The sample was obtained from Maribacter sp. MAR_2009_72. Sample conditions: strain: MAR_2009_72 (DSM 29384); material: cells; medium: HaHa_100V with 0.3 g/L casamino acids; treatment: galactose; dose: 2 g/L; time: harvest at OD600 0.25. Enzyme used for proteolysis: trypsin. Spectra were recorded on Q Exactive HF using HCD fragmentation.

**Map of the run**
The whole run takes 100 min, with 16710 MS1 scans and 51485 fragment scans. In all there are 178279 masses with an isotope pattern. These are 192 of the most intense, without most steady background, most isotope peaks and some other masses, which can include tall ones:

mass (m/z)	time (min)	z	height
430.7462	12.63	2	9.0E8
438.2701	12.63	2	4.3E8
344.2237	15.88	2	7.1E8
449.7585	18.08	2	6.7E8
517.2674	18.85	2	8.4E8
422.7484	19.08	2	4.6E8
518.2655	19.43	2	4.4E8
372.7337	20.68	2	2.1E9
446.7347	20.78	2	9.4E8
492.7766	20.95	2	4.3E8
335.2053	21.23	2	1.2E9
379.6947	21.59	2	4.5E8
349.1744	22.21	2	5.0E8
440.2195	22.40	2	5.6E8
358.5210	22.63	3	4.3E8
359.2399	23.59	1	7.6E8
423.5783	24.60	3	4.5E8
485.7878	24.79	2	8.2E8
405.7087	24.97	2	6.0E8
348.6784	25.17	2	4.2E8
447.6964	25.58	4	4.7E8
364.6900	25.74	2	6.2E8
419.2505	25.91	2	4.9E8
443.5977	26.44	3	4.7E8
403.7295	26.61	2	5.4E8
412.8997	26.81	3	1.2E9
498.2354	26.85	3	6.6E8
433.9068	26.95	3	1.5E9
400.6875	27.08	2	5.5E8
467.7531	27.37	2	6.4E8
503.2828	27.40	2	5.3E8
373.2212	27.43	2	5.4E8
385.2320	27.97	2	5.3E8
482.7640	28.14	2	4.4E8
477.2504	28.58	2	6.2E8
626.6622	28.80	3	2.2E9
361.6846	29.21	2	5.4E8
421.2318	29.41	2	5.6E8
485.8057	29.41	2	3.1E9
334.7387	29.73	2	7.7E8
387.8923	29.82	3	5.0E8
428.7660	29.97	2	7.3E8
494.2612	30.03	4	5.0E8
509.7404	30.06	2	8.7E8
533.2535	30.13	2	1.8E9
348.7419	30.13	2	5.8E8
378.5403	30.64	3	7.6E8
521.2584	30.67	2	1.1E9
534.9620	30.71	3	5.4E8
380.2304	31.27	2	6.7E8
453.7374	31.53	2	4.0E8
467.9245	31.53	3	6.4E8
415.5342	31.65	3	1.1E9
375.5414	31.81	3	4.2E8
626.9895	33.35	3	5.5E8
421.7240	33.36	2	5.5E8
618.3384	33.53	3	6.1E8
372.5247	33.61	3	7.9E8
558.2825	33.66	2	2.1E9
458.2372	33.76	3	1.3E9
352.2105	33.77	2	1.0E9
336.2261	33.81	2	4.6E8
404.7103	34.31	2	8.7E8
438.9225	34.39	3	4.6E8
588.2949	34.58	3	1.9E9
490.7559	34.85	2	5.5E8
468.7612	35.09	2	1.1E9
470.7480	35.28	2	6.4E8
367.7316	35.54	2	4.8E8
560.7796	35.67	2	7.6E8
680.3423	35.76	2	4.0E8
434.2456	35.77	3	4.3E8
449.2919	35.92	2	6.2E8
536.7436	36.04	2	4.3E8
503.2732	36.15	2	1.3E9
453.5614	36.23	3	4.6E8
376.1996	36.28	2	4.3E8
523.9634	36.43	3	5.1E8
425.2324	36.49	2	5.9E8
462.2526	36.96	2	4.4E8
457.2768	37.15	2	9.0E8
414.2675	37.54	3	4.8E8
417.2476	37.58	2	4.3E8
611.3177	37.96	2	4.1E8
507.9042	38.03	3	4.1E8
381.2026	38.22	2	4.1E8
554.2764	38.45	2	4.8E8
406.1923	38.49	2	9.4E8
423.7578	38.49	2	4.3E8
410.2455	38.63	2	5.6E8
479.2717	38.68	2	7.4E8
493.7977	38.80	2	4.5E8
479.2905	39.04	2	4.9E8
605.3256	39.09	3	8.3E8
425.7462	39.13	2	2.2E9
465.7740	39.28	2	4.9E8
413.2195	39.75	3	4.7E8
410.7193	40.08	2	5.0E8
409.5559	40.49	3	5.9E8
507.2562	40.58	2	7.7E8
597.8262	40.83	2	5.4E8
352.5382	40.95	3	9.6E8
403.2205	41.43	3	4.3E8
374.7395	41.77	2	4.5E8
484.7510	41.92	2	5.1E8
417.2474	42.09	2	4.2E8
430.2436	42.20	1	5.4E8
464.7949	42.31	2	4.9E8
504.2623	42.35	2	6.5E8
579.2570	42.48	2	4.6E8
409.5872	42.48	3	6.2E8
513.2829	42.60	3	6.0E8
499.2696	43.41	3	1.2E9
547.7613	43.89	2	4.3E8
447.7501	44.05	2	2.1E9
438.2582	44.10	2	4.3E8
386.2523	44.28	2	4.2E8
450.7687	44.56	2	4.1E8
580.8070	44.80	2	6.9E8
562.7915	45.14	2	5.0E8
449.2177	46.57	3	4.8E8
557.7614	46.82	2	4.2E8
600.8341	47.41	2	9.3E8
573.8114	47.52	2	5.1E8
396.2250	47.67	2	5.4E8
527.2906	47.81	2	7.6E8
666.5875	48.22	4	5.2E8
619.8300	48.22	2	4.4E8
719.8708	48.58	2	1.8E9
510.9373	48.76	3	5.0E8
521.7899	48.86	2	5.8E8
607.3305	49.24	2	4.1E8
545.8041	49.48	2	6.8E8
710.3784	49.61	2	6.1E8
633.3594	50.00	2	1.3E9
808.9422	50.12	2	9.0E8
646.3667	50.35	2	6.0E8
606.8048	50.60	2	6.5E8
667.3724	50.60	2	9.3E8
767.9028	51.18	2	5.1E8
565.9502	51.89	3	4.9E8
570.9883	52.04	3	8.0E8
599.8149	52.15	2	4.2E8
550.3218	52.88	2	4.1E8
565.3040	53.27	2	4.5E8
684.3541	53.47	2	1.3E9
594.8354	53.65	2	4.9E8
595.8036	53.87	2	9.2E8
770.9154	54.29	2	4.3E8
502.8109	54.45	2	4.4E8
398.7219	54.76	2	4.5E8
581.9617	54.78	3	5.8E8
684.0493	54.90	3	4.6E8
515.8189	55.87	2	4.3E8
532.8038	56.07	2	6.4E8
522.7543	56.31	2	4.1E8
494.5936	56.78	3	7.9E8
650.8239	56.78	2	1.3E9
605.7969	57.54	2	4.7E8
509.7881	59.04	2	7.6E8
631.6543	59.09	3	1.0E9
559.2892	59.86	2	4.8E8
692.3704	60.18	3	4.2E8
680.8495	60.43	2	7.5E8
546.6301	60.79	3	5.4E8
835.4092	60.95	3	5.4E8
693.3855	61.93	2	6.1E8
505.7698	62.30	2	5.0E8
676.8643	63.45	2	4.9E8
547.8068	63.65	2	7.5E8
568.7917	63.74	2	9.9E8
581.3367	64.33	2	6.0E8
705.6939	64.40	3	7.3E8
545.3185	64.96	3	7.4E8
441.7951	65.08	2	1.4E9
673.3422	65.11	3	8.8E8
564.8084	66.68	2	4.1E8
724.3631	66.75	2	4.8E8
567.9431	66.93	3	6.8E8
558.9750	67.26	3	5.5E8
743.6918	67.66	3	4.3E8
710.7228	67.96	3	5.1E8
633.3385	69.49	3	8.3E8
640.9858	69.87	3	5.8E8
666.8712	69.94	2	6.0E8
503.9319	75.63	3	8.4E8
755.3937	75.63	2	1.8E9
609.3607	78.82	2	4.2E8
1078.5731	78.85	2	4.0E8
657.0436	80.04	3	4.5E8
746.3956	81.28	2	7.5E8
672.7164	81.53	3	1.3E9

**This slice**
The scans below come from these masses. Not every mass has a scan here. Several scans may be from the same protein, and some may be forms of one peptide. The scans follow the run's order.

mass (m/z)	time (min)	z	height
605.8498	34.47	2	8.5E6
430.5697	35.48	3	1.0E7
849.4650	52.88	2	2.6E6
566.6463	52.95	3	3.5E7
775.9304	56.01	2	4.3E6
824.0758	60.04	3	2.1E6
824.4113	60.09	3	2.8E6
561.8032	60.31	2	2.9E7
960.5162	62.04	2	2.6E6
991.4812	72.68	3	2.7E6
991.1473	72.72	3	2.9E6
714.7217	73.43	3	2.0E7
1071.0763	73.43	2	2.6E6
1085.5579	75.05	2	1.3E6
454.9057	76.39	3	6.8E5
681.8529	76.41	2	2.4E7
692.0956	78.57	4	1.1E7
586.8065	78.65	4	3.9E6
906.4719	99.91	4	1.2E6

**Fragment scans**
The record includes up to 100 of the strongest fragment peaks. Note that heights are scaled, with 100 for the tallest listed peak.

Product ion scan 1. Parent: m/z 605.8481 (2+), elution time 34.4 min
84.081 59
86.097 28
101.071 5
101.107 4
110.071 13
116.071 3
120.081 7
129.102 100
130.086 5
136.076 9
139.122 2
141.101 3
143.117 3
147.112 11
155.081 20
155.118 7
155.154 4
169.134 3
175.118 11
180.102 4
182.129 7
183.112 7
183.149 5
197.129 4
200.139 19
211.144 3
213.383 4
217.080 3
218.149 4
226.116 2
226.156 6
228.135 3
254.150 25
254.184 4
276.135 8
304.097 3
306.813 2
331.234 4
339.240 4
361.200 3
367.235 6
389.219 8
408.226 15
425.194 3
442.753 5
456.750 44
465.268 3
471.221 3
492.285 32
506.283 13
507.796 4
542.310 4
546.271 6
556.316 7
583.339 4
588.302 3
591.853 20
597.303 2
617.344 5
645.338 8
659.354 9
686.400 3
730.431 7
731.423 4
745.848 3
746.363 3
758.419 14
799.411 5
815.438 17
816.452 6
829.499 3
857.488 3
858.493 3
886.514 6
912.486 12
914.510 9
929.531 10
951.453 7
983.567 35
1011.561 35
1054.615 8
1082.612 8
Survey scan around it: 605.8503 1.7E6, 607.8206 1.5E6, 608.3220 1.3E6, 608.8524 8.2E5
Proposed sequence: none found

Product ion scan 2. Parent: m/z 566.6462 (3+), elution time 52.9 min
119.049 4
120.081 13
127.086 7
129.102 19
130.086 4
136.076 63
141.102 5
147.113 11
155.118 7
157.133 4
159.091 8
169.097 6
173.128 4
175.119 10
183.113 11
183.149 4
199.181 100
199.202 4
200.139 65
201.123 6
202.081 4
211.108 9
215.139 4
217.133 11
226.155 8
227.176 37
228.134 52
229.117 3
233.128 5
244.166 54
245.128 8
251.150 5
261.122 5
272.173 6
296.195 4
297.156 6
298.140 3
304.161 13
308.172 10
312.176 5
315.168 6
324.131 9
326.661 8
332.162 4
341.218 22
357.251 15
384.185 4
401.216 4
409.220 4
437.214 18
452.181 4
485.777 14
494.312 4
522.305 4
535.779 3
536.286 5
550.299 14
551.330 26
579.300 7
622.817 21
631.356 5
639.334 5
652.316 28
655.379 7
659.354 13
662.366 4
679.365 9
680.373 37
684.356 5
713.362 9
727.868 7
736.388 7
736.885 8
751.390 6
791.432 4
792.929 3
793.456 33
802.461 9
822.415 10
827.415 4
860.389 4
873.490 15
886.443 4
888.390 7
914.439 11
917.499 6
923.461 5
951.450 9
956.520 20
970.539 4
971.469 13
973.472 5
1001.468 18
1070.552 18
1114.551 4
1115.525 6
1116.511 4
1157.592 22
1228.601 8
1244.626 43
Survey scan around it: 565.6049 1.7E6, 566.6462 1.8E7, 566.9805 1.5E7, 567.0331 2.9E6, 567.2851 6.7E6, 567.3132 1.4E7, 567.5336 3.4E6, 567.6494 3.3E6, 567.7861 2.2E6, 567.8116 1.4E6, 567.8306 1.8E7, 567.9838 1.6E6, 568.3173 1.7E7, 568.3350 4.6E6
Proposed sequence: ILNLSSNYLEGHLPK 0.99
Peak assignments:
m/z 199.181: a2
m/z 200.139: int. LN-CO
m/z 136.076: Imm-Y
m/z 244.166: y2
m/z 228.134: int. LN
m/z 1244.626: y11
m/z 680.373: y6
m/z 227.176: b2
m/z 793.456: y7
m/z 551.330: y5
m/z 341.218: b3
m/z 1157.592: y10
m/z 622.817: y11²⁺
m/z 956.520: y8
m/z 129.102: y1-H2O
m/z 437.214: int. LEGH
m/z 1070.552: y9
m/z 357.251: y3
m/z 183.113: int. LS-H2O
m/z 147.113: y1
m/z 308.172: int. GHL
m/z 324.131: int. EGH
m/z 679.365: y12²⁺
m/z 736.885: y13²⁺ M+1
m/z 226.155: y2-H2O
m/z 727.868: y13-NH3²⁺
m/z 736.388: y13²⁺
m/z 579.300: y10²⁺
m/z 297.156: int. NLS-H2O
m/z 201.123: int. LS
m/z 315.168: int. NLS
m/z 251.150: int. HL
m/z 130.086: y1-NH3
m/z 173.128: int. LS-CO
m/z 662.366: y6-H2O
m/z 494.312: y4
m/z 202.081: int. SN
m/z 792.929: y14²⁺
m/z 535.779: y9²⁺

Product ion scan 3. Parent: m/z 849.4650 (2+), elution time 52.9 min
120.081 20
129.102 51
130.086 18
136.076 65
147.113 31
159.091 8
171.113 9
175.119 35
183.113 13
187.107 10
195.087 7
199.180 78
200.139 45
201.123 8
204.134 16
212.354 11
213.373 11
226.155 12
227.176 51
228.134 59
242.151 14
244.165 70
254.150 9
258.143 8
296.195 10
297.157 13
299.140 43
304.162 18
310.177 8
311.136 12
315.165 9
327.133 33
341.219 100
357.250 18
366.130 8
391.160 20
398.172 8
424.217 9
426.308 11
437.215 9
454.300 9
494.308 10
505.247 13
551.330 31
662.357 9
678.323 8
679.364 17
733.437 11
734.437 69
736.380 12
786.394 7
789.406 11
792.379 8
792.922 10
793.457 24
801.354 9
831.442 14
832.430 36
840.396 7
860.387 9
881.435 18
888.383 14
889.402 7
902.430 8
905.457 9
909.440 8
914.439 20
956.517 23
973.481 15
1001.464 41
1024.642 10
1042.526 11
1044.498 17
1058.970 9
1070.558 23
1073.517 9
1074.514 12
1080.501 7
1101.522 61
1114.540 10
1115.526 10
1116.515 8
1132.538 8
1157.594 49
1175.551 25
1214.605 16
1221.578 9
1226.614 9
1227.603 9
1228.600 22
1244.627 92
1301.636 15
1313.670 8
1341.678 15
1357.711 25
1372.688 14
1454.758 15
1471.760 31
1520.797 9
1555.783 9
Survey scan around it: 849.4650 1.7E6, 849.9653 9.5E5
Same neutral mass as scan 2, in a different charge state and at about the same time. Shared peaks include scan 2's y7, y8, y9, y10, y11, y12²⁺, y13²⁺ and y14²⁺.
Proposed sequence: ILNLSSNYLEGHLPK 0.99
Peak assignments:
m/z 341.219: b3
m/z 1244.627: y11
m/z 199.180: a2
m/z 244.165: y2
m/z 136.076: Imm-Y
m/z 228.134: int. LN
m/z 227.176: b2
m/z 129.102: y1-H2O
m/z 1157.594: y10
m/z 200.139: int. LN-CO
m/z 551.330: y5
m/z 147.113: y1
m/z 1471.760: y13
m/z 1357.711: y12
m/z 793.457: y7
m/z 956.517: y8
m/z 1070.558: y9
m/z 130.086: y1-NH3
m/z 357.250: y3
m/z 679.364: y12²⁺
m/z 1454.758: b13
m/z 1341.678: b12
m/z 297.157: int. NLS-H2O
m/z 183.113: int. LS-H2O
m/z 226.155: y2-H2O
m/z 736.380: y13²⁺
m/z 426.308: a4
m/z 792.922: y14²⁺
m/z 494.308: y4
m/z 315.165: int. NLS
m/z 454.300: b4
m/z 437.215: int. LEGH
m/z 1227.603: y11-NH3
m/z 662.357: y6-H2O
m/z 1226.614: y11-H2O
m/z 201.123: int. LS
m/z 195.087: int. GH

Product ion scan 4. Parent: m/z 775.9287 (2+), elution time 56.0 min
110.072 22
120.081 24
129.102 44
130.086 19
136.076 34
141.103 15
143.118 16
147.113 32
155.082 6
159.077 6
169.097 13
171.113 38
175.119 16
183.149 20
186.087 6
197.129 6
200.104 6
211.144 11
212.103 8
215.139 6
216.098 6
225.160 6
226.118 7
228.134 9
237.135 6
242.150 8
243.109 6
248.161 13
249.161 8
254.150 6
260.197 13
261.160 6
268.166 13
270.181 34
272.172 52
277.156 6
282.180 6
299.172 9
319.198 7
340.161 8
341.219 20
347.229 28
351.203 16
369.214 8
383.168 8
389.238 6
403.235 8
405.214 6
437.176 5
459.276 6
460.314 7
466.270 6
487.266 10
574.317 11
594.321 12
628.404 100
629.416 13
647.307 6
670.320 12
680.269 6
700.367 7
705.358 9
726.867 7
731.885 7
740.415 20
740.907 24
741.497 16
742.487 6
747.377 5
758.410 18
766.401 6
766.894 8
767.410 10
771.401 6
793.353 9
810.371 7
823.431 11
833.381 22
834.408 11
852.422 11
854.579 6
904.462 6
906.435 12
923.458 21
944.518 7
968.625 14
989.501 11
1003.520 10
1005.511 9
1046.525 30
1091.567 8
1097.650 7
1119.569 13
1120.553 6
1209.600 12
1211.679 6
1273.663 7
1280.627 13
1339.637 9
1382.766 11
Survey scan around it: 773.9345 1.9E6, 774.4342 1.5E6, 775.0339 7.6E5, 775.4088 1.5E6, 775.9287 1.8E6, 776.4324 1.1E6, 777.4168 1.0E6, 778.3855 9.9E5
Proposed sequence: APGNNENLIPAISLK 0.99
Peak assignments:
m/z 628.404: y6
m/z 129.102: y1-H2O
m/z 147.113: y1
m/z 347.229: y3
m/z 923.458: b9
m/z 740.415: y14²⁺
m/z 130.086: y1-NH3
m/z 741.497: y7
m/z 141.103: a2
m/z 968.625: y9
m/z 260.197: y2
m/z 169.097: b2
m/z 906.435: b9-NH3
m/z 1382.766: y13
m/z 767.410: precursor-NH3²⁺
m/z 793.353: b8-NH3
m/z 369.214: int. PAIS
m/z 340.161: b4
m/z 383.168: int. PGNN
m/z 810.371: b8
m/z 1097.650: y10
m/z 460.314: y4
m/z 1273.663: b13-H2O
m/z 226.118: b3
m/z 854.579: y8
m/z 282.180: int. IPA
m/z 680.269: b7-NH3
m/z 437.176: b5-NH3
Probably co-isolated: AVVAYGGVQMGQLEK (2+), giving b2 171.113, b3 270.181, b4 341.219, y3 389.238, y5 574.317, y6 705.358, y10 1046.525, y11 1209.600, y12 1280.627

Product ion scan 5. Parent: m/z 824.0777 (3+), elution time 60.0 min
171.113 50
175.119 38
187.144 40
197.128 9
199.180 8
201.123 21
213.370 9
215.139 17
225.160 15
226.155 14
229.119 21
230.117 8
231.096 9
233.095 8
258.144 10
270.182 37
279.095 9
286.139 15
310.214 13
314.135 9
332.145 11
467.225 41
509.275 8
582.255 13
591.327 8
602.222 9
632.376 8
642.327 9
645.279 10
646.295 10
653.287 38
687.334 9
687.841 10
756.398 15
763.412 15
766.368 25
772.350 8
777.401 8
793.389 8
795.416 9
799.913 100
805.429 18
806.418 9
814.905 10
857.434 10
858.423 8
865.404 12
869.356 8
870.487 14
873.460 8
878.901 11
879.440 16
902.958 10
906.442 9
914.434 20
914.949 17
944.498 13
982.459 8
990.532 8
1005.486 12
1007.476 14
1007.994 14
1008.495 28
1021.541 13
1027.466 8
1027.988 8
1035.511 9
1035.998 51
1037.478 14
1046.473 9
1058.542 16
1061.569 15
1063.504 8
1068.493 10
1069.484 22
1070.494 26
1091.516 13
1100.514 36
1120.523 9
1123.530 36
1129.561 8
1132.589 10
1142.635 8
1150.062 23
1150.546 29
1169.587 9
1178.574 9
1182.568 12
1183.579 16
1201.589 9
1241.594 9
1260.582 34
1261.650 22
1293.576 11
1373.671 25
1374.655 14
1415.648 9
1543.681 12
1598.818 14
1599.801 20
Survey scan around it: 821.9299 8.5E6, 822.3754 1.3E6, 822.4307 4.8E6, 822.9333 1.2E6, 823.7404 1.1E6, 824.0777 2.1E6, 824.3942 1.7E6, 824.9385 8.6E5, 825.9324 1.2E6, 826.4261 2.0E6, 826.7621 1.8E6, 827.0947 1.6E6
Proposed sequence: GIVEGWNDPKLHDELIADYER via the M+1 peak 0.99
Peak assignments:
m/z 799.913: y13²⁺
m/z 1035.998: y17²⁺
m/z 171.113: b2
m/z 467.225: y3
m/z 653.287: y5
m/z 175.119: y1
m/z 270.182: b3
m/z 1100.514: y18²⁺
m/z 1123.530: y9
m/z 1260.582: y10
m/z 1008.495: y8
m/z 1373.671: y11
m/z 766.368: y6
m/z 1150.062: y19²⁺
m/z 229.119: int. VE
m/z 201.123: int. VE-CO
m/z 914.434: y15²⁺
m/z 879.440: y7
m/z 286.139: int. VEG
m/z 226.155: int. PK
m/z 1598.818: y13
m/z 1007.476: y16²⁺
m/z 944.498: b17²⁺
m/z 582.255: y4
m/z 1091.516: y18-H2O²⁺
m/z 687.841: y11²⁺ M+1
m/z 857.434: y14²⁺
m/z 642.327: b6
m/z 687.334: y11²⁺
m/z 1027.466: y17-NH3²⁺
m/z 591.327: int. PKLHD

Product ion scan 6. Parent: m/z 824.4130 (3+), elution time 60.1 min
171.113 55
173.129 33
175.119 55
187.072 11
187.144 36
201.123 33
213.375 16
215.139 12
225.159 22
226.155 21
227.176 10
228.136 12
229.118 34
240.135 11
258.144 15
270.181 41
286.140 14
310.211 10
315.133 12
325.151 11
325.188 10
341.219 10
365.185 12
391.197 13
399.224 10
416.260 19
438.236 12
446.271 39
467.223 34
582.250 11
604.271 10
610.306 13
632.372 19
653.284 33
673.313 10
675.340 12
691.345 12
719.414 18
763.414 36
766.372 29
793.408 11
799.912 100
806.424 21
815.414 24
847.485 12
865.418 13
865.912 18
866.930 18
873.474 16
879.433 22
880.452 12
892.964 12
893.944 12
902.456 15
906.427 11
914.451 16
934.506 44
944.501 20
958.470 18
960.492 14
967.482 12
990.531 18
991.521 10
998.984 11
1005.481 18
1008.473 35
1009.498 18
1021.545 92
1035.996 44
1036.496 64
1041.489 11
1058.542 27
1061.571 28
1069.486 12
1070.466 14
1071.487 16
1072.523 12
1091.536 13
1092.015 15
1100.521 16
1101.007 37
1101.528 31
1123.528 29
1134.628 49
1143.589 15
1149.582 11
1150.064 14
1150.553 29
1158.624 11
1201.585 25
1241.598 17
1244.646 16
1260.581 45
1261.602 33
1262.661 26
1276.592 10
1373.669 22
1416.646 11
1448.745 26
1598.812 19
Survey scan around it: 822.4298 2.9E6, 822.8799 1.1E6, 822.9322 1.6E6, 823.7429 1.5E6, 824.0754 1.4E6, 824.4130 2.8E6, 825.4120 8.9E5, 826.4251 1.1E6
Proposed sequence: GIVEGWNDPKLHDELIADYER via the M+2 peak 0.99
Peak assignments:
m/z 799.912: y13²⁺
m/z 1036.496: y17²⁺ M+1
m/z 171.113: b2
m/z 175.119: y1
m/z 1260.581: y10
m/z 1035.996: y17²⁺
m/z 270.181: b3
m/z 467.223: y3
m/z 653.284: y5
m/z 1123.528: y9
m/z 766.372: y6
m/z 1373.669: y11
m/z 1598.812: y13
m/z 1100.521: y18²⁺
m/z 914.451: y15²⁺
m/z 1092.015: y18-NH3²⁺
m/z 286.140: int. VEG
m/z 1150.064: y19²⁺
m/z 438.236: b5-H2O
m/z 582.250: y4
m/z 998.984: y16-NH3²⁺
m/z 399.224: b4

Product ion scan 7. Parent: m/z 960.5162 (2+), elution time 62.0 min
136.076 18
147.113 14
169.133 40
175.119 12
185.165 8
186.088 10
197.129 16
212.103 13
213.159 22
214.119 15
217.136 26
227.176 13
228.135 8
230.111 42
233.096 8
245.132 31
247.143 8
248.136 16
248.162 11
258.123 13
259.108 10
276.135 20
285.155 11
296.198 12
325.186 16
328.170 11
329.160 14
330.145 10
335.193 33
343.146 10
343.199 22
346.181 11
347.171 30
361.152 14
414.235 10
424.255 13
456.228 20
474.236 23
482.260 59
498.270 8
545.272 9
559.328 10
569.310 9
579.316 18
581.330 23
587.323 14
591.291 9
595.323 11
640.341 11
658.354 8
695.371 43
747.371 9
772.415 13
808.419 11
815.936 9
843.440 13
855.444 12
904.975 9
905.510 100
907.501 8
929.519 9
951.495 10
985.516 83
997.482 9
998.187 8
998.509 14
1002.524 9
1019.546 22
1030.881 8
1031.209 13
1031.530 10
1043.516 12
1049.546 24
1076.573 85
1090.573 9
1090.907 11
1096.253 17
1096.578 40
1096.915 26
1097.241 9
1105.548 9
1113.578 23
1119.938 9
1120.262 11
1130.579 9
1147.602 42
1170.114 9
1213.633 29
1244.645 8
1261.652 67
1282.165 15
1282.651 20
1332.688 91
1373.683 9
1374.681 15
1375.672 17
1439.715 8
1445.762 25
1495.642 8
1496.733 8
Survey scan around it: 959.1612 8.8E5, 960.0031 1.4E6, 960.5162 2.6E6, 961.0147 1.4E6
Proposed sequence: LMTQLANAGNPINVFSTK via the M+1 peak 0.90
Peak assignments:
m/z 905.510: y8
m/z 1332.688: y13
m/z 1076.573: y10
m/z 1261.652: y12
m/z 482.260: y4
m/z 695.371: y6
m/z 1147.602: y11
m/z 335.193: y3
m/z 245.132: b2
m/z 217.136: a2
m/z 1445.762: y14
m/z 581.330: y5
m/z 474.236: b4
m/z 1019.546: y9
m/z 343.199: int. TQL
m/z 456.228: b4-H2O
m/z 325.186: int. NPI
m/z 214.119: int. NV
m/z 361.152: int. MTQ
m/z 147.113: y1
m/z 587.323: b5
m/z 843.440: b8
m/z 212.103: int. NP
m/z 424.255: int. PINV
m/z 248.162: y2
m/z 346.181: b3
m/z 328.170: b3-H2O
m/z 640.341: b6-H2O
m/z 559.328: a5
m/z 951.495: precursor-NH3²⁺
m/z 186.088: int. AN
m/z 414.235: int. TQLA
m/z 343.146: int. MTQ-H2O
m/z 569.310: b5-H2O
m/z 997.482: b10-NH3
m/z 1002.524: y9-NH3
m/z 1130.579: y11-NH3
m/z 658.354: b6
m/z 247.143: int. VF
m/z 228.135: int. IN
m/z 233.096: int. MT

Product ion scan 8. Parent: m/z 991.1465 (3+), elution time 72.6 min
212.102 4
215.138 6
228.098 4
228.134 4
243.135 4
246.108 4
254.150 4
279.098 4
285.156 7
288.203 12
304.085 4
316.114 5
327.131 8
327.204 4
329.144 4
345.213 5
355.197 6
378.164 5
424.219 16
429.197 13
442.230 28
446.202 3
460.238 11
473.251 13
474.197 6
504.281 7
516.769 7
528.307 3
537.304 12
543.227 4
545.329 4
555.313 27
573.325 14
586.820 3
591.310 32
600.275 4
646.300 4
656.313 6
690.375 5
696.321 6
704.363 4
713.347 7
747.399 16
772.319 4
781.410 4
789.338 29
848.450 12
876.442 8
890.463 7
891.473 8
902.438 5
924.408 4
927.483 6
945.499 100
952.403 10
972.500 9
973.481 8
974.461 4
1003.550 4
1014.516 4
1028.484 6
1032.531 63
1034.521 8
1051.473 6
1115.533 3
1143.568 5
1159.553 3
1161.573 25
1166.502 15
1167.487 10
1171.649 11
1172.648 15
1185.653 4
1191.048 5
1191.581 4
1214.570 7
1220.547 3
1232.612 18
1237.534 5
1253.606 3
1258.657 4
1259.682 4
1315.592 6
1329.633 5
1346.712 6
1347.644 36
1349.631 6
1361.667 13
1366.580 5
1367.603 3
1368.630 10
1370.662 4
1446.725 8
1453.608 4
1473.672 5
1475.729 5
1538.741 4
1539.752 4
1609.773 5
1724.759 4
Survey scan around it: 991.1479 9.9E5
Proposed sequence: TLSSALPNDFSLDYVDAESPTGVSSEIR via the M+1 peak 0.98
Peak assignments:
m/z 945.499: y9
m/z 1032.531: y10
m/z 1347.644: y13
m/z 591.310: y5
m/z 442.230: b5-H2O
m/z 555.313: b6-H2O
m/z 1161.573: y11
m/z 1232.612: y12
m/z 747.399: y7
m/z 573.325: b6
m/z 1361.667: b13
m/z 473.251: y9²⁺
m/z 288.203: y2
m/z 848.450: y8
m/z 460.238: b5
m/z 327.131: int. PND
m/z 504.281: y4
m/z 516.769: y10²⁺
m/z 215.138: b2
m/z 474.197: int. PNDF
m/z 355.197: int. PTGV
m/z 927.483: y9-H2O
m/z 690.375: y6
m/z 1143.568: y11-H2O
m/z 1609.773: y15
m/z 378.164: int. DYV
m/z 1191.048: y22-NH3²⁺
m/z 1329.633: y13-H2O
m/z 316.114: int. DAE
m/z 545.329: a6
m/z 1014.516: y10-H2O
m/z 279.098: int. DY
m/z 246.108: int. SSA
m/z 228.098: int. SSA-H2O
m/z 212.102: int. PN
m/z 243.135: int. EI
m/z 1115.533: b11-H2O

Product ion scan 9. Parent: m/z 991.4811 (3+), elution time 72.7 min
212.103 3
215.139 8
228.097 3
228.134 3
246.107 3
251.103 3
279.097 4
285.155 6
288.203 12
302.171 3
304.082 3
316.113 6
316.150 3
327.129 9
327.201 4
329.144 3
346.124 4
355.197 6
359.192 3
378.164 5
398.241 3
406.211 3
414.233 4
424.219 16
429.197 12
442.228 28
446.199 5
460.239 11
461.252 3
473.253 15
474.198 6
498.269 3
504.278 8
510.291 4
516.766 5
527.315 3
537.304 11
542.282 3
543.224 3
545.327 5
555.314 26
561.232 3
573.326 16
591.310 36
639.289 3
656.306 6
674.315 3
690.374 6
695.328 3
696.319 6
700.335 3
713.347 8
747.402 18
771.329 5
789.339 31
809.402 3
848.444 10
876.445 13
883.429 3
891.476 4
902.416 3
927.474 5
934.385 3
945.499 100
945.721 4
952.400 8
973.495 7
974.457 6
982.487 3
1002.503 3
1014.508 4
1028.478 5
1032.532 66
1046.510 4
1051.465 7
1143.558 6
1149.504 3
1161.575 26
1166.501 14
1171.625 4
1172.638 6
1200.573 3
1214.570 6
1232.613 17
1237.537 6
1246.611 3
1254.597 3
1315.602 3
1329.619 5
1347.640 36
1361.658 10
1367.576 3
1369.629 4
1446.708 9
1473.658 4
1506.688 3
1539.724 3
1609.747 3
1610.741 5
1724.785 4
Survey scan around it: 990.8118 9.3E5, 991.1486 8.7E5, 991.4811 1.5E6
Proposed sequence: TLSSALPNDFSLDYVDAESPTGVSSEIR via the M+2 peak 0.99
Peak assignments:
m/z 945.499: y9
m/z 1032.532: y10
m/z 591.310: y5
m/z 1347.640: y13
m/z 442.228: b5-H2O
m/z 555.314: b6-H2O
m/z 1161.575: y11
m/z 747.402: y7
m/z 1232.613: y12
m/z 573.326: b6
m/z 473.253: y9²⁺
m/z 288.203: y2
m/z 460.239: b5
m/z 1361.658: b13
m/z 848.444: y8
m/z 327.129: int. PND
m/z 1446.708: y14
m/z 215.139: b2
m/z 504.278: y4
m/z 316.113: int. DAE
m/z 1143.558: y11-H2O
m/z 474.198: int. PNDF
m/z 355.197: int. PTGV
m/z 690.374: y6
m/z 378.164: int. DYV
m/z 545.327: a6
m/z 1329.619: y13-H2O
m/z 516.766: y10²⁺
m/z 1046.510: b10
m/z 279.097: int. DY
m/z 1724.785: y16
m/z 1369.629: y26-H2O²⁺
m/z 228.097: int. SSA-H2O
m/z 359.192: int. LSSA
m/z 674.315: y13²⁺
m/z 251.103: int. DY-CO
m/z 246.107: int. SSA
m/z 212.103: int. PN
m/z 302.171: b3
m/z 561.232: int. PNDFS
m/z 316.150: int. SLD

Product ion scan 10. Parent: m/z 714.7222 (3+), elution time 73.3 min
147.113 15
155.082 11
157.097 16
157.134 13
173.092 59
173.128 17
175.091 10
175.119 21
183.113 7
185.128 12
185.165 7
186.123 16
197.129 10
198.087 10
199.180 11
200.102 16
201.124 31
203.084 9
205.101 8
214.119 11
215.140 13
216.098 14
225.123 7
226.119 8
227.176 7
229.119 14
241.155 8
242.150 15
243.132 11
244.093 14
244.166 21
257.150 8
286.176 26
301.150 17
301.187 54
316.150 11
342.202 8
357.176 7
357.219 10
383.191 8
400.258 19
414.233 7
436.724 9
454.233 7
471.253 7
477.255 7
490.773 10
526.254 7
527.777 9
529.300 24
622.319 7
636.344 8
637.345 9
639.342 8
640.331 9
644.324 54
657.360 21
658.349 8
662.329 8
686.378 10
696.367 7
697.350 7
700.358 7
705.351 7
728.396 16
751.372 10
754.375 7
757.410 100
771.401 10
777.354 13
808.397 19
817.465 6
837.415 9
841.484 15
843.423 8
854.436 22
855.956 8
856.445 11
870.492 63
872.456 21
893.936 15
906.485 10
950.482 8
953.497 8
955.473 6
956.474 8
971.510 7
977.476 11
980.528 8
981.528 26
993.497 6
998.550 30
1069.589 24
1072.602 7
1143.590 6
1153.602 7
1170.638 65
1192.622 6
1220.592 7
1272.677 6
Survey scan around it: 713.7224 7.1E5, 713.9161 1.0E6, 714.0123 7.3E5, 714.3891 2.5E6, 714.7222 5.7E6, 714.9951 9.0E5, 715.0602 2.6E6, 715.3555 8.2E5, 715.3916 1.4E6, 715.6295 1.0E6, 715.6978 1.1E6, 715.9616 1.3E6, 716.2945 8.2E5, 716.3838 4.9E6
Proposed sequence: TALANSVNTVTAQLIDEVGPK via the M+1 peak 0.99
Peak assignments:
m/z 757.410: y7
m/z 1170.638: y11
m/z 870.492: y8
m/z 173.092: b2
m/z 644.324: y6
m/z 301.187: y3
m/z 201.124: int. TV
m/z 998.550: y9
m/z 981.528: y9-NH3
m/z 286.176: b3
m/z 1069.589: y10
m/z 529.300: y5
m/z 854.436: b9-H2O
m/z 244.166: y2
m/z 872.456: b9
m/z 657.360: b7
m/z 400.258: y4
m/z 173.128: int. TV-CO
m/z 301.150: int. NSV
m/z 186.123: int. VN-CO
m/z 157.097: int. VG
m/z 200.102: int. AQ
m/z 242.150: int. QL
m/z 147.113: y1
m/z 229.119: int. ID
m/z 216.098: int. NT
m/z 157.134: int. AL-CO
m/z 185.128: int. AL
m/z 214.119: int. VN
m/z 155.082: b2-H2O
m/z 199.180: int. LI-CO
m/z 357.219: b4
m/z 771.401: b8
m/z 198.087: int. NT-H2O
m/z 490.773: y9-H2O²⁺
m/z 640.331: b7-NH3
m/z 980.528: y9-H2O
m/z 953.497: b10-H2O
m/z 342.202: int. LID
m/z 383.191: int. EVGP
m/z 639.342: b7-H2O
m/z 414.233: int. VNTV
m/z 227.176: int. LI
m/z 971.510: b10
m/z 183.113: int. TV-H2O
m/z 471.253: b5
m/z 754.375: b8-NH3
m/z 454.233: b5-NH3
m/z 1153.602: y11-NH3
m/z 1143.590: b12

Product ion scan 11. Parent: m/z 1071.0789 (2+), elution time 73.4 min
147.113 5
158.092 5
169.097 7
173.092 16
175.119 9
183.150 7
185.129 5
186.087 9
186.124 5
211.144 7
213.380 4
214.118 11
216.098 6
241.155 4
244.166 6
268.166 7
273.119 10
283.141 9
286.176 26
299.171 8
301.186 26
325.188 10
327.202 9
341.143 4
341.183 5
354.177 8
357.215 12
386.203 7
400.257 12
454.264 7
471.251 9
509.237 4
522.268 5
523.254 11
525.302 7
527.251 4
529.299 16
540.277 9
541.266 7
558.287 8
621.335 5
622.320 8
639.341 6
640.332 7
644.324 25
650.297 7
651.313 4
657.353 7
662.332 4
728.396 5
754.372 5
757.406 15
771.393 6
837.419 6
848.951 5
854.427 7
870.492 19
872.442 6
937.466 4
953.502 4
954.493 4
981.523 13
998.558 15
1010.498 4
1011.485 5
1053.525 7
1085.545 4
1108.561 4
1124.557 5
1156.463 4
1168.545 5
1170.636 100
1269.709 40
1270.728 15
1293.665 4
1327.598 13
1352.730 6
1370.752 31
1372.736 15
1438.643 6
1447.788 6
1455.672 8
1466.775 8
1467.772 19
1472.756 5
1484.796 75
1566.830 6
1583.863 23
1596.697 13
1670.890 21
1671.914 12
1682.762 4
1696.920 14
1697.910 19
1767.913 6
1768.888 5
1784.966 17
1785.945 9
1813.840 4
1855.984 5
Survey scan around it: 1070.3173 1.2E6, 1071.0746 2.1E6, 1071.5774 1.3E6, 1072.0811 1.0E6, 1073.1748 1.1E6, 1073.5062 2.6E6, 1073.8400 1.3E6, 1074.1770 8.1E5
Proposed sequence: TALANSVNTVTAQLIDEVGPK 0.99
Peak assignments:
m/z 1170.636: y11
m/z 1484.796: y14
m/z 1269.709: y12
m/z 1370.752: y13
m/z 286.176: b3
m/z 301.186: y3
m/z 644.324: y6
m/z 1583.863: y15
m/z 1670.890: y16
m/z 1467.772: y14-NH3
m/z 870.492: y8
m/z 1784.966: y17
m/z 173.092: b2
m/z 529.299: y5
m/z 757.406: y7
m/z 998.558: y9
m/z 981.523: y9-NH3
m/z 400.257: y4
m/z 357.215: b4
m/z 214.118: int. VN
m/z 273.119: int. ANS
m/z 186.087: int. AN
m/z 471.251: b5
m/z 540.277: b6-H2O
m/z 1466.775: y14-H2O
m/z 299.171: int. LAN
m/z 558.287: b6
m/z 657.353: b7
m/z 386.203: int. LANS
m/z 640.332: b7-NH3
m/z 541.266: b6-NH3
m/z 854.427: b9-H2O
m/z 268.166: b3-H2O
m/z 639.341: b7-H2O
m/z 1566.830: y15-NH3
m/z 771.393: b8
m/z 1767.913: y17-NH3
m/z 216.098: int. NT
m/z 1352.730: y13-H2O
m/z 244.166: y2
m/z 872.442: b9
m/z 186.124: int. VN-CO
m/z 754.372: b8-NH3
m/z 1855.984: y18
m/z 147.113: y1
m/z 158.092: int. AN-CO
m/z 185.129: int. AL
m/z 953.502: b10-H2O
m/z 954.493: b10-NH3

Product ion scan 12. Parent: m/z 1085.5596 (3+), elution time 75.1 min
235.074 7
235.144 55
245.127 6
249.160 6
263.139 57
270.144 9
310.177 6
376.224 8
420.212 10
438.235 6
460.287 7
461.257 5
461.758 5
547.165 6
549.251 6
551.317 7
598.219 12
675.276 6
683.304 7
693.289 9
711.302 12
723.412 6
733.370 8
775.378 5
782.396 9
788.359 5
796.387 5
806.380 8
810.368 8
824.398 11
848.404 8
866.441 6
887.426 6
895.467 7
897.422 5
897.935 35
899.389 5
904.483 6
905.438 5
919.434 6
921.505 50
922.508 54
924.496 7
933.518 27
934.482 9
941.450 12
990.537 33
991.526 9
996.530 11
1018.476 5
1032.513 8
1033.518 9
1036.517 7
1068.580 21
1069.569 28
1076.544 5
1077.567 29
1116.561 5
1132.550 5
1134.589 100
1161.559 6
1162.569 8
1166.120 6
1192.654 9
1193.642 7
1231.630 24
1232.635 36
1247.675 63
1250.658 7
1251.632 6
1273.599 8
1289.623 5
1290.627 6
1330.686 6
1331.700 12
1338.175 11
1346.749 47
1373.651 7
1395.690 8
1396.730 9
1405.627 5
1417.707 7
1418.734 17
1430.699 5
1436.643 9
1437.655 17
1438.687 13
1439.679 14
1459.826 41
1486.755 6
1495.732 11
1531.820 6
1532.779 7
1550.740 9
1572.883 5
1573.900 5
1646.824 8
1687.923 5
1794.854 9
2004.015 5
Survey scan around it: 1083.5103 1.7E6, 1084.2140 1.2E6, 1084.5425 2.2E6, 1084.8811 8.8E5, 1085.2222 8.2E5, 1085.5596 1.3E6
Proposed sequence: unidentified

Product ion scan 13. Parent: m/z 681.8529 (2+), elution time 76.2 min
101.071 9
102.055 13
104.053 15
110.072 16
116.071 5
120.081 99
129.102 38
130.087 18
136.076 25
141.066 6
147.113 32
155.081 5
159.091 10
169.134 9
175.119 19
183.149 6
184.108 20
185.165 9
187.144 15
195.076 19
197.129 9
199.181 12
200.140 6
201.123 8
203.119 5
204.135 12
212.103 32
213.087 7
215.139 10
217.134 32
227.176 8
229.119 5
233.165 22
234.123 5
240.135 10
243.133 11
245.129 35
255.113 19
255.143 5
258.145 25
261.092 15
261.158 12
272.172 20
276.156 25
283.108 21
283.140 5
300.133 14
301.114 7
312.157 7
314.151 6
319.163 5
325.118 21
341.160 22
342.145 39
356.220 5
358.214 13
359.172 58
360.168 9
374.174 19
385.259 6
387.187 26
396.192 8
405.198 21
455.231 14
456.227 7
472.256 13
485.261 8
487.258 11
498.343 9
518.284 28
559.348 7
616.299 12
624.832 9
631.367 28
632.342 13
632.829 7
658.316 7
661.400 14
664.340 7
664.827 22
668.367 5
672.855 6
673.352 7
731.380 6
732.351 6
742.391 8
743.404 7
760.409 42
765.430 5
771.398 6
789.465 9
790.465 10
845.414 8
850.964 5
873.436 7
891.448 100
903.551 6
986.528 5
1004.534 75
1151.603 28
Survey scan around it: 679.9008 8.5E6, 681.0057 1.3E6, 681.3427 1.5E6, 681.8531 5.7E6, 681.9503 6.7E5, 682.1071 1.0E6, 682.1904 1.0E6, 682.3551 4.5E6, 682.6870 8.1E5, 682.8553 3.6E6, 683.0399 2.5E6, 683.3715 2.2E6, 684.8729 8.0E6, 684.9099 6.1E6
Proposed sequence: NPFLMELLEEK 0.99
Peak assignments:
m/z 891.448: y7
m/z 120.081: Imm-F
m/z 1004.534: y8
m/z 359.172: b3
m/z 760.409: y6
m/z 342.145: b3-NH3
m/z 129.102: y1-H2O
m/z 245.129: int. PF
m/z 147.113: y1
m/z 212.103: b2
m/z 217.134: int. PF-CO
m/z 631.367: y5
m/z 1151.603: y9
m/z 518.284: y4
m/z 387.187: y3-H2O
m/z 258.145: y2-H2O
m/z 276.156: y2
m/z 341.160: b3-H2O
m/z 233.165: int. FL-CO
m/z 405.198: y3
m/z 184.108: a2
m/z 195.076: b2-NH3
m/z 374.174: int. LME
m/z 130.087: y1-NH3
m/z 104.053: Imm-M
m/z 261.092: int. ME
m/z 455.231: b4-NH3
m/z 102.055: Imm-E
m/z 358.214: int. PFL
m/z 472.256: b4
m/z 199.181: int. LL-CO
m/z 261.158: int. FL
m/z 243.133: int. EL
m/z 487.258: int. LMEL
m/z 215.139: int. EL-CO
m/z 624.832: y10²⁺
m/z 485.261: int. ELLE
m/z 742.391: y6-H2O
m/z 227.176: int. LL
m/z 873.436: y7-H2O
m/z 731.380: int. PFLMEL
m/z 356.220: int. ELL
m/z 986.528: y8-H2O

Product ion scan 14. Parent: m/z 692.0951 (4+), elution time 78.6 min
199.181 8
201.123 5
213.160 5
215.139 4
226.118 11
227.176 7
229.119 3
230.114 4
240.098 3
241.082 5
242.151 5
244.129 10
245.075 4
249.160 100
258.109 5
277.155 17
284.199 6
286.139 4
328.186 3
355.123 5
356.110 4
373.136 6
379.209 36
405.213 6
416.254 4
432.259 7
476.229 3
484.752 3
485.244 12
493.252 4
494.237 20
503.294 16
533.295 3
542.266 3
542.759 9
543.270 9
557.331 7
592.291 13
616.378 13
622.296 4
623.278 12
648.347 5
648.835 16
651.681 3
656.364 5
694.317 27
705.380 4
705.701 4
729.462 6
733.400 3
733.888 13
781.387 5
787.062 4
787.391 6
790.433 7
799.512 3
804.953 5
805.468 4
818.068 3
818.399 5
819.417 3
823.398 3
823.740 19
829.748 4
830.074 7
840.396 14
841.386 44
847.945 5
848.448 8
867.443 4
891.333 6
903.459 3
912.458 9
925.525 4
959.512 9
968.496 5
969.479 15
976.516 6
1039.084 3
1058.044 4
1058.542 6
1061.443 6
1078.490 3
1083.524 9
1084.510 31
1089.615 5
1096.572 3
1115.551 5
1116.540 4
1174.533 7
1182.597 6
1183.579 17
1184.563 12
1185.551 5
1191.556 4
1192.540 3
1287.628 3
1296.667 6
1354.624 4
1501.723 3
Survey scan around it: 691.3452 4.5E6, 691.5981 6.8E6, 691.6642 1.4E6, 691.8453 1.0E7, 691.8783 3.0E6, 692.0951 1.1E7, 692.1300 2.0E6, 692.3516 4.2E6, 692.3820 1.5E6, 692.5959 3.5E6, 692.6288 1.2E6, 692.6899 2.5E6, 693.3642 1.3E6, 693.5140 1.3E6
Proposed sequence: YIQEDYKEDLGLLVDKFAEN[Deamidated]GFR via the M+2 peak 0.90
Peak assignments:
m/z 249.160: a2
m/z 841.386: y7
m/z 379.209: y3
m/z 1084.510: y9
m/z 694.317: y6
m/z 494.237: y4
m/z 277.155: b2
m/z 1183.579: y10
m/z 648.835: y11²⁺
m/z 969.479: y8
m/z 733.888: y13²⁺
m/z 592.291: y10²⁺
m/z 485.244: y8²⁺
m/z 1184.563: b20-NH3²⁺
m/z 623.278: y5
m/z 244.129: int. DK
m/z 542.759: y9²⁺
m/z 912.458: y16²⁺
m/z 199.181: int. LL-CO
m/z 848.448: y15²⁺ M+1
m/z 227.176: int. LL
m/z 790.433: y14²⁺
m/z 1296.667: y11
m/z 976.516: y17²⁺
m/z 787.391: y20³⁺ M+1
m/z 373.136: int. QED
m/z 284.199: int. LGL
m/z 1058.542: y18²⁺ M+1
m/z 405.213: b3
m/z 847.945: y15²⁺
m/z 201.123: int. DL-CO
m/z 355.123: int. QED-H2O
m/z 213.160: int. LV
m/z 258.109: int. QE
m/z 242.151: int. IQ
m/z 1115.551: y19²⁺
m/z 245.075: int. ED
m/z 705.380: y12²⁺
m/z 286.139: int. DLG
m/z 867.443: y22³⁺
m/z 829.748: y21³⁺
m/z 1058.044: y18²⁺
m/z 1354.624: b11
m/z 705.701: y18³⁺
m/z 230.114: int. QE-CO
m/z 787.062: y20³⁺
m/z 476.229: y4-H2O
m/z 328.186: int. LVD
m/z 229.119: int. DL
m/z 240.098: int. QE-H2O
m/z 903.459: y16-H2O²⁺

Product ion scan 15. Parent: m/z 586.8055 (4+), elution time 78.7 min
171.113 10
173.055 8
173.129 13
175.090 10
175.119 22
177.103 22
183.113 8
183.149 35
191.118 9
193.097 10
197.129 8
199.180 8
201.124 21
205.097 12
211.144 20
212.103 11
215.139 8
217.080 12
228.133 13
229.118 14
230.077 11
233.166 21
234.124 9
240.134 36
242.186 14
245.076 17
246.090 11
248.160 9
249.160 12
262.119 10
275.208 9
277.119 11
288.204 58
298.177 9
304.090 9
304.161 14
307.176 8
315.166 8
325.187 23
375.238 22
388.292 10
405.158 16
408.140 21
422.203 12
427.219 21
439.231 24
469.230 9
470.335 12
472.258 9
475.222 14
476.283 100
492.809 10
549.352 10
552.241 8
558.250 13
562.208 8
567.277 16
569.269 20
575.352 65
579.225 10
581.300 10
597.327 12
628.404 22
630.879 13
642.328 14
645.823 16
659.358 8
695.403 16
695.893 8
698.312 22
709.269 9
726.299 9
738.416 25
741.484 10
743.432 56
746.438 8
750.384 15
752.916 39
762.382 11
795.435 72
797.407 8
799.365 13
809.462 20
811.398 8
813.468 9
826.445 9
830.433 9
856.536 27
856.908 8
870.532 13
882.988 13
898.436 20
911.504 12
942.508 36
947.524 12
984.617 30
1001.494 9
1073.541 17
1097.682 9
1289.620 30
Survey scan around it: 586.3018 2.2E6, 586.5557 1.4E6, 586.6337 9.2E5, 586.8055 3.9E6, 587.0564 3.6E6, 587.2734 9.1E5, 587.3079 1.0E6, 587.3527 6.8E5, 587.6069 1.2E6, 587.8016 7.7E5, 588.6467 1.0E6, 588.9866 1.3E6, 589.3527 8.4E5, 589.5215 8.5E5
Proposed sequence: MNGFEFLDEYIKLPEELKK via the M+1 peak 0.99
Peak assignments:
m/z 743.432: y6
m/z 752.916: y12²⁺
m/z 984.617: y8
m/z 809.462: y13²⁺
m/z 695.403: y11²⁺
m/z 630.879: y10²⁺
m/z 882.988: y14²⁺
m/z 947.524: y15²⁺
m/z 246.090: b2
m/z 388.292: y3
m/z 549.352: y9²⁺
m/z 492.809: y8²⁺
m/z 579.225: b5
m/z 275.208: y2
m/z 726.299: b6
m/z 709.269: b6-NH3
m/z 1097.682: y9

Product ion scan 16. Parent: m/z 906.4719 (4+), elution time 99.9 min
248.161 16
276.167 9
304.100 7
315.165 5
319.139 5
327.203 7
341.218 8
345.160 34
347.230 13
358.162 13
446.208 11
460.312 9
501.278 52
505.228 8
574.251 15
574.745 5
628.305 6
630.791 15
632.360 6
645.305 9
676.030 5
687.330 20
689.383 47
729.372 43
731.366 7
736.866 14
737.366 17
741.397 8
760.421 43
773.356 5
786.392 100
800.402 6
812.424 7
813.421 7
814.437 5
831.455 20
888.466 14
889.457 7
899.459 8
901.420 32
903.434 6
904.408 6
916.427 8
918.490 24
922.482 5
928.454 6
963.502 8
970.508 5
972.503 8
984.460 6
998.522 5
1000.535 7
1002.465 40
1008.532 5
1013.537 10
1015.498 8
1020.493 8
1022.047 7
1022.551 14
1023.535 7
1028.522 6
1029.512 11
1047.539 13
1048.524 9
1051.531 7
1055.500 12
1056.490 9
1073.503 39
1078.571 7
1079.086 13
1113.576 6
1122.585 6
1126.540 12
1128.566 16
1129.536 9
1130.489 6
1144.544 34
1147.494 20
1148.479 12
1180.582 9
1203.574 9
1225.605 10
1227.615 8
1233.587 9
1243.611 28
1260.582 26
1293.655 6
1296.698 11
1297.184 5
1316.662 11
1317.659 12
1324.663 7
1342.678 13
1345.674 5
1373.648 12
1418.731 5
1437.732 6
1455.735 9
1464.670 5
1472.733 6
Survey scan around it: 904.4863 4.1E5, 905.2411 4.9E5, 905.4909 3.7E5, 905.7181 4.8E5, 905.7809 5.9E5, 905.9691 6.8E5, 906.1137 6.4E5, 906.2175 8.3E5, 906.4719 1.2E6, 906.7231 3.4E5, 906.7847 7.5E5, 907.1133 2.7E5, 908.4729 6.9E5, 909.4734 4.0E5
Proposed sequence: LDEFPTKGWEIKDGILTVLSSGGEESAAGGDIVTK via the M+3 peak 0.99
Peak assignments:
m/z 689.383: y7
m/z 760.421: y8
m/z 918.490: y10
m/z 831.455: y9
m/z 248.161: y2
m/z 1022.551: b18²⁺ M+1
m/z 1342.678: b25-H2O²⁺
m/z 347.230: y3
m/z 358.162: b3
m/z 1047.539: y11
m/z 1317.659: b11 M+1
m/z 1316.662: b11
m/z 1029.512: y11-H2O
m/z 1013.537: b18-NH3²⁺
m/z 460.312: y4
m/z 1203.574: b10
m/z 1233.587: y13
m/z 963.502: b17-H2O²⁺
m/z 505.228: b4
m/z 972.503: b17²⁺
m/z 1022.047: b18²⁺
m/z 813.421: b7-H2O
m/z 1078.571: b19²⁺
m/z 889.457: y19²⁺
m/z 327.203: int. PTK
m/z 632.360: y6
m/z 800.402: b14-NH3²⁺
m/z 1113.576: b20-NH3²⁺
m/z 1464.670: y16
m/z 814.437: y9-NH3

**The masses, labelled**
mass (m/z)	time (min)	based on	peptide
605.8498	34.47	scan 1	unassigned
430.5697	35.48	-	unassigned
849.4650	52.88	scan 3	ILNLSSNYLEGHLPK
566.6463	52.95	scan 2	ILNLSSNYLEGHLPK
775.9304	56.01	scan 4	APGNNENLIPAISLK
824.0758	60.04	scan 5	GIVEGWNDPKLHDELIADYER via the M+1 peak
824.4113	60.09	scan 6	GIVEGWNDPKLHDELIADYER via the M+2 peak
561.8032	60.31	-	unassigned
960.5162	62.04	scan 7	LMTQLANAGNPINVFSTK via the M+1 peak
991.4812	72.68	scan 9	TLSSALPNDFSLDYVDAESPTGVSSEIR via the M+2 peak
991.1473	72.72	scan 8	TLSSALPNDFSLDYVDAESPTGVSSEIR via the M+1 peak
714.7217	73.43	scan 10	TALANSVNTVTAQLIDEVGPK via the M+1 peak
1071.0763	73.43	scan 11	TALANSVNTVTAQLIDEVGPK
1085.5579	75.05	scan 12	unassigned
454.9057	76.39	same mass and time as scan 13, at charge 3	NPFLMELLEEK
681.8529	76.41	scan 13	NPFLMELLEEK
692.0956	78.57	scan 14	YIQEDYKEDLGLLVDKFAEN[Deamidated]GFR via the M+2 peak
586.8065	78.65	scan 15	MNGFEFLDEYIKLPEELKK via the M+1 peak
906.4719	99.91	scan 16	LDEFPTKGWEIKDGILTVLSSGGEESAAGGDIVTK via the M+3 peak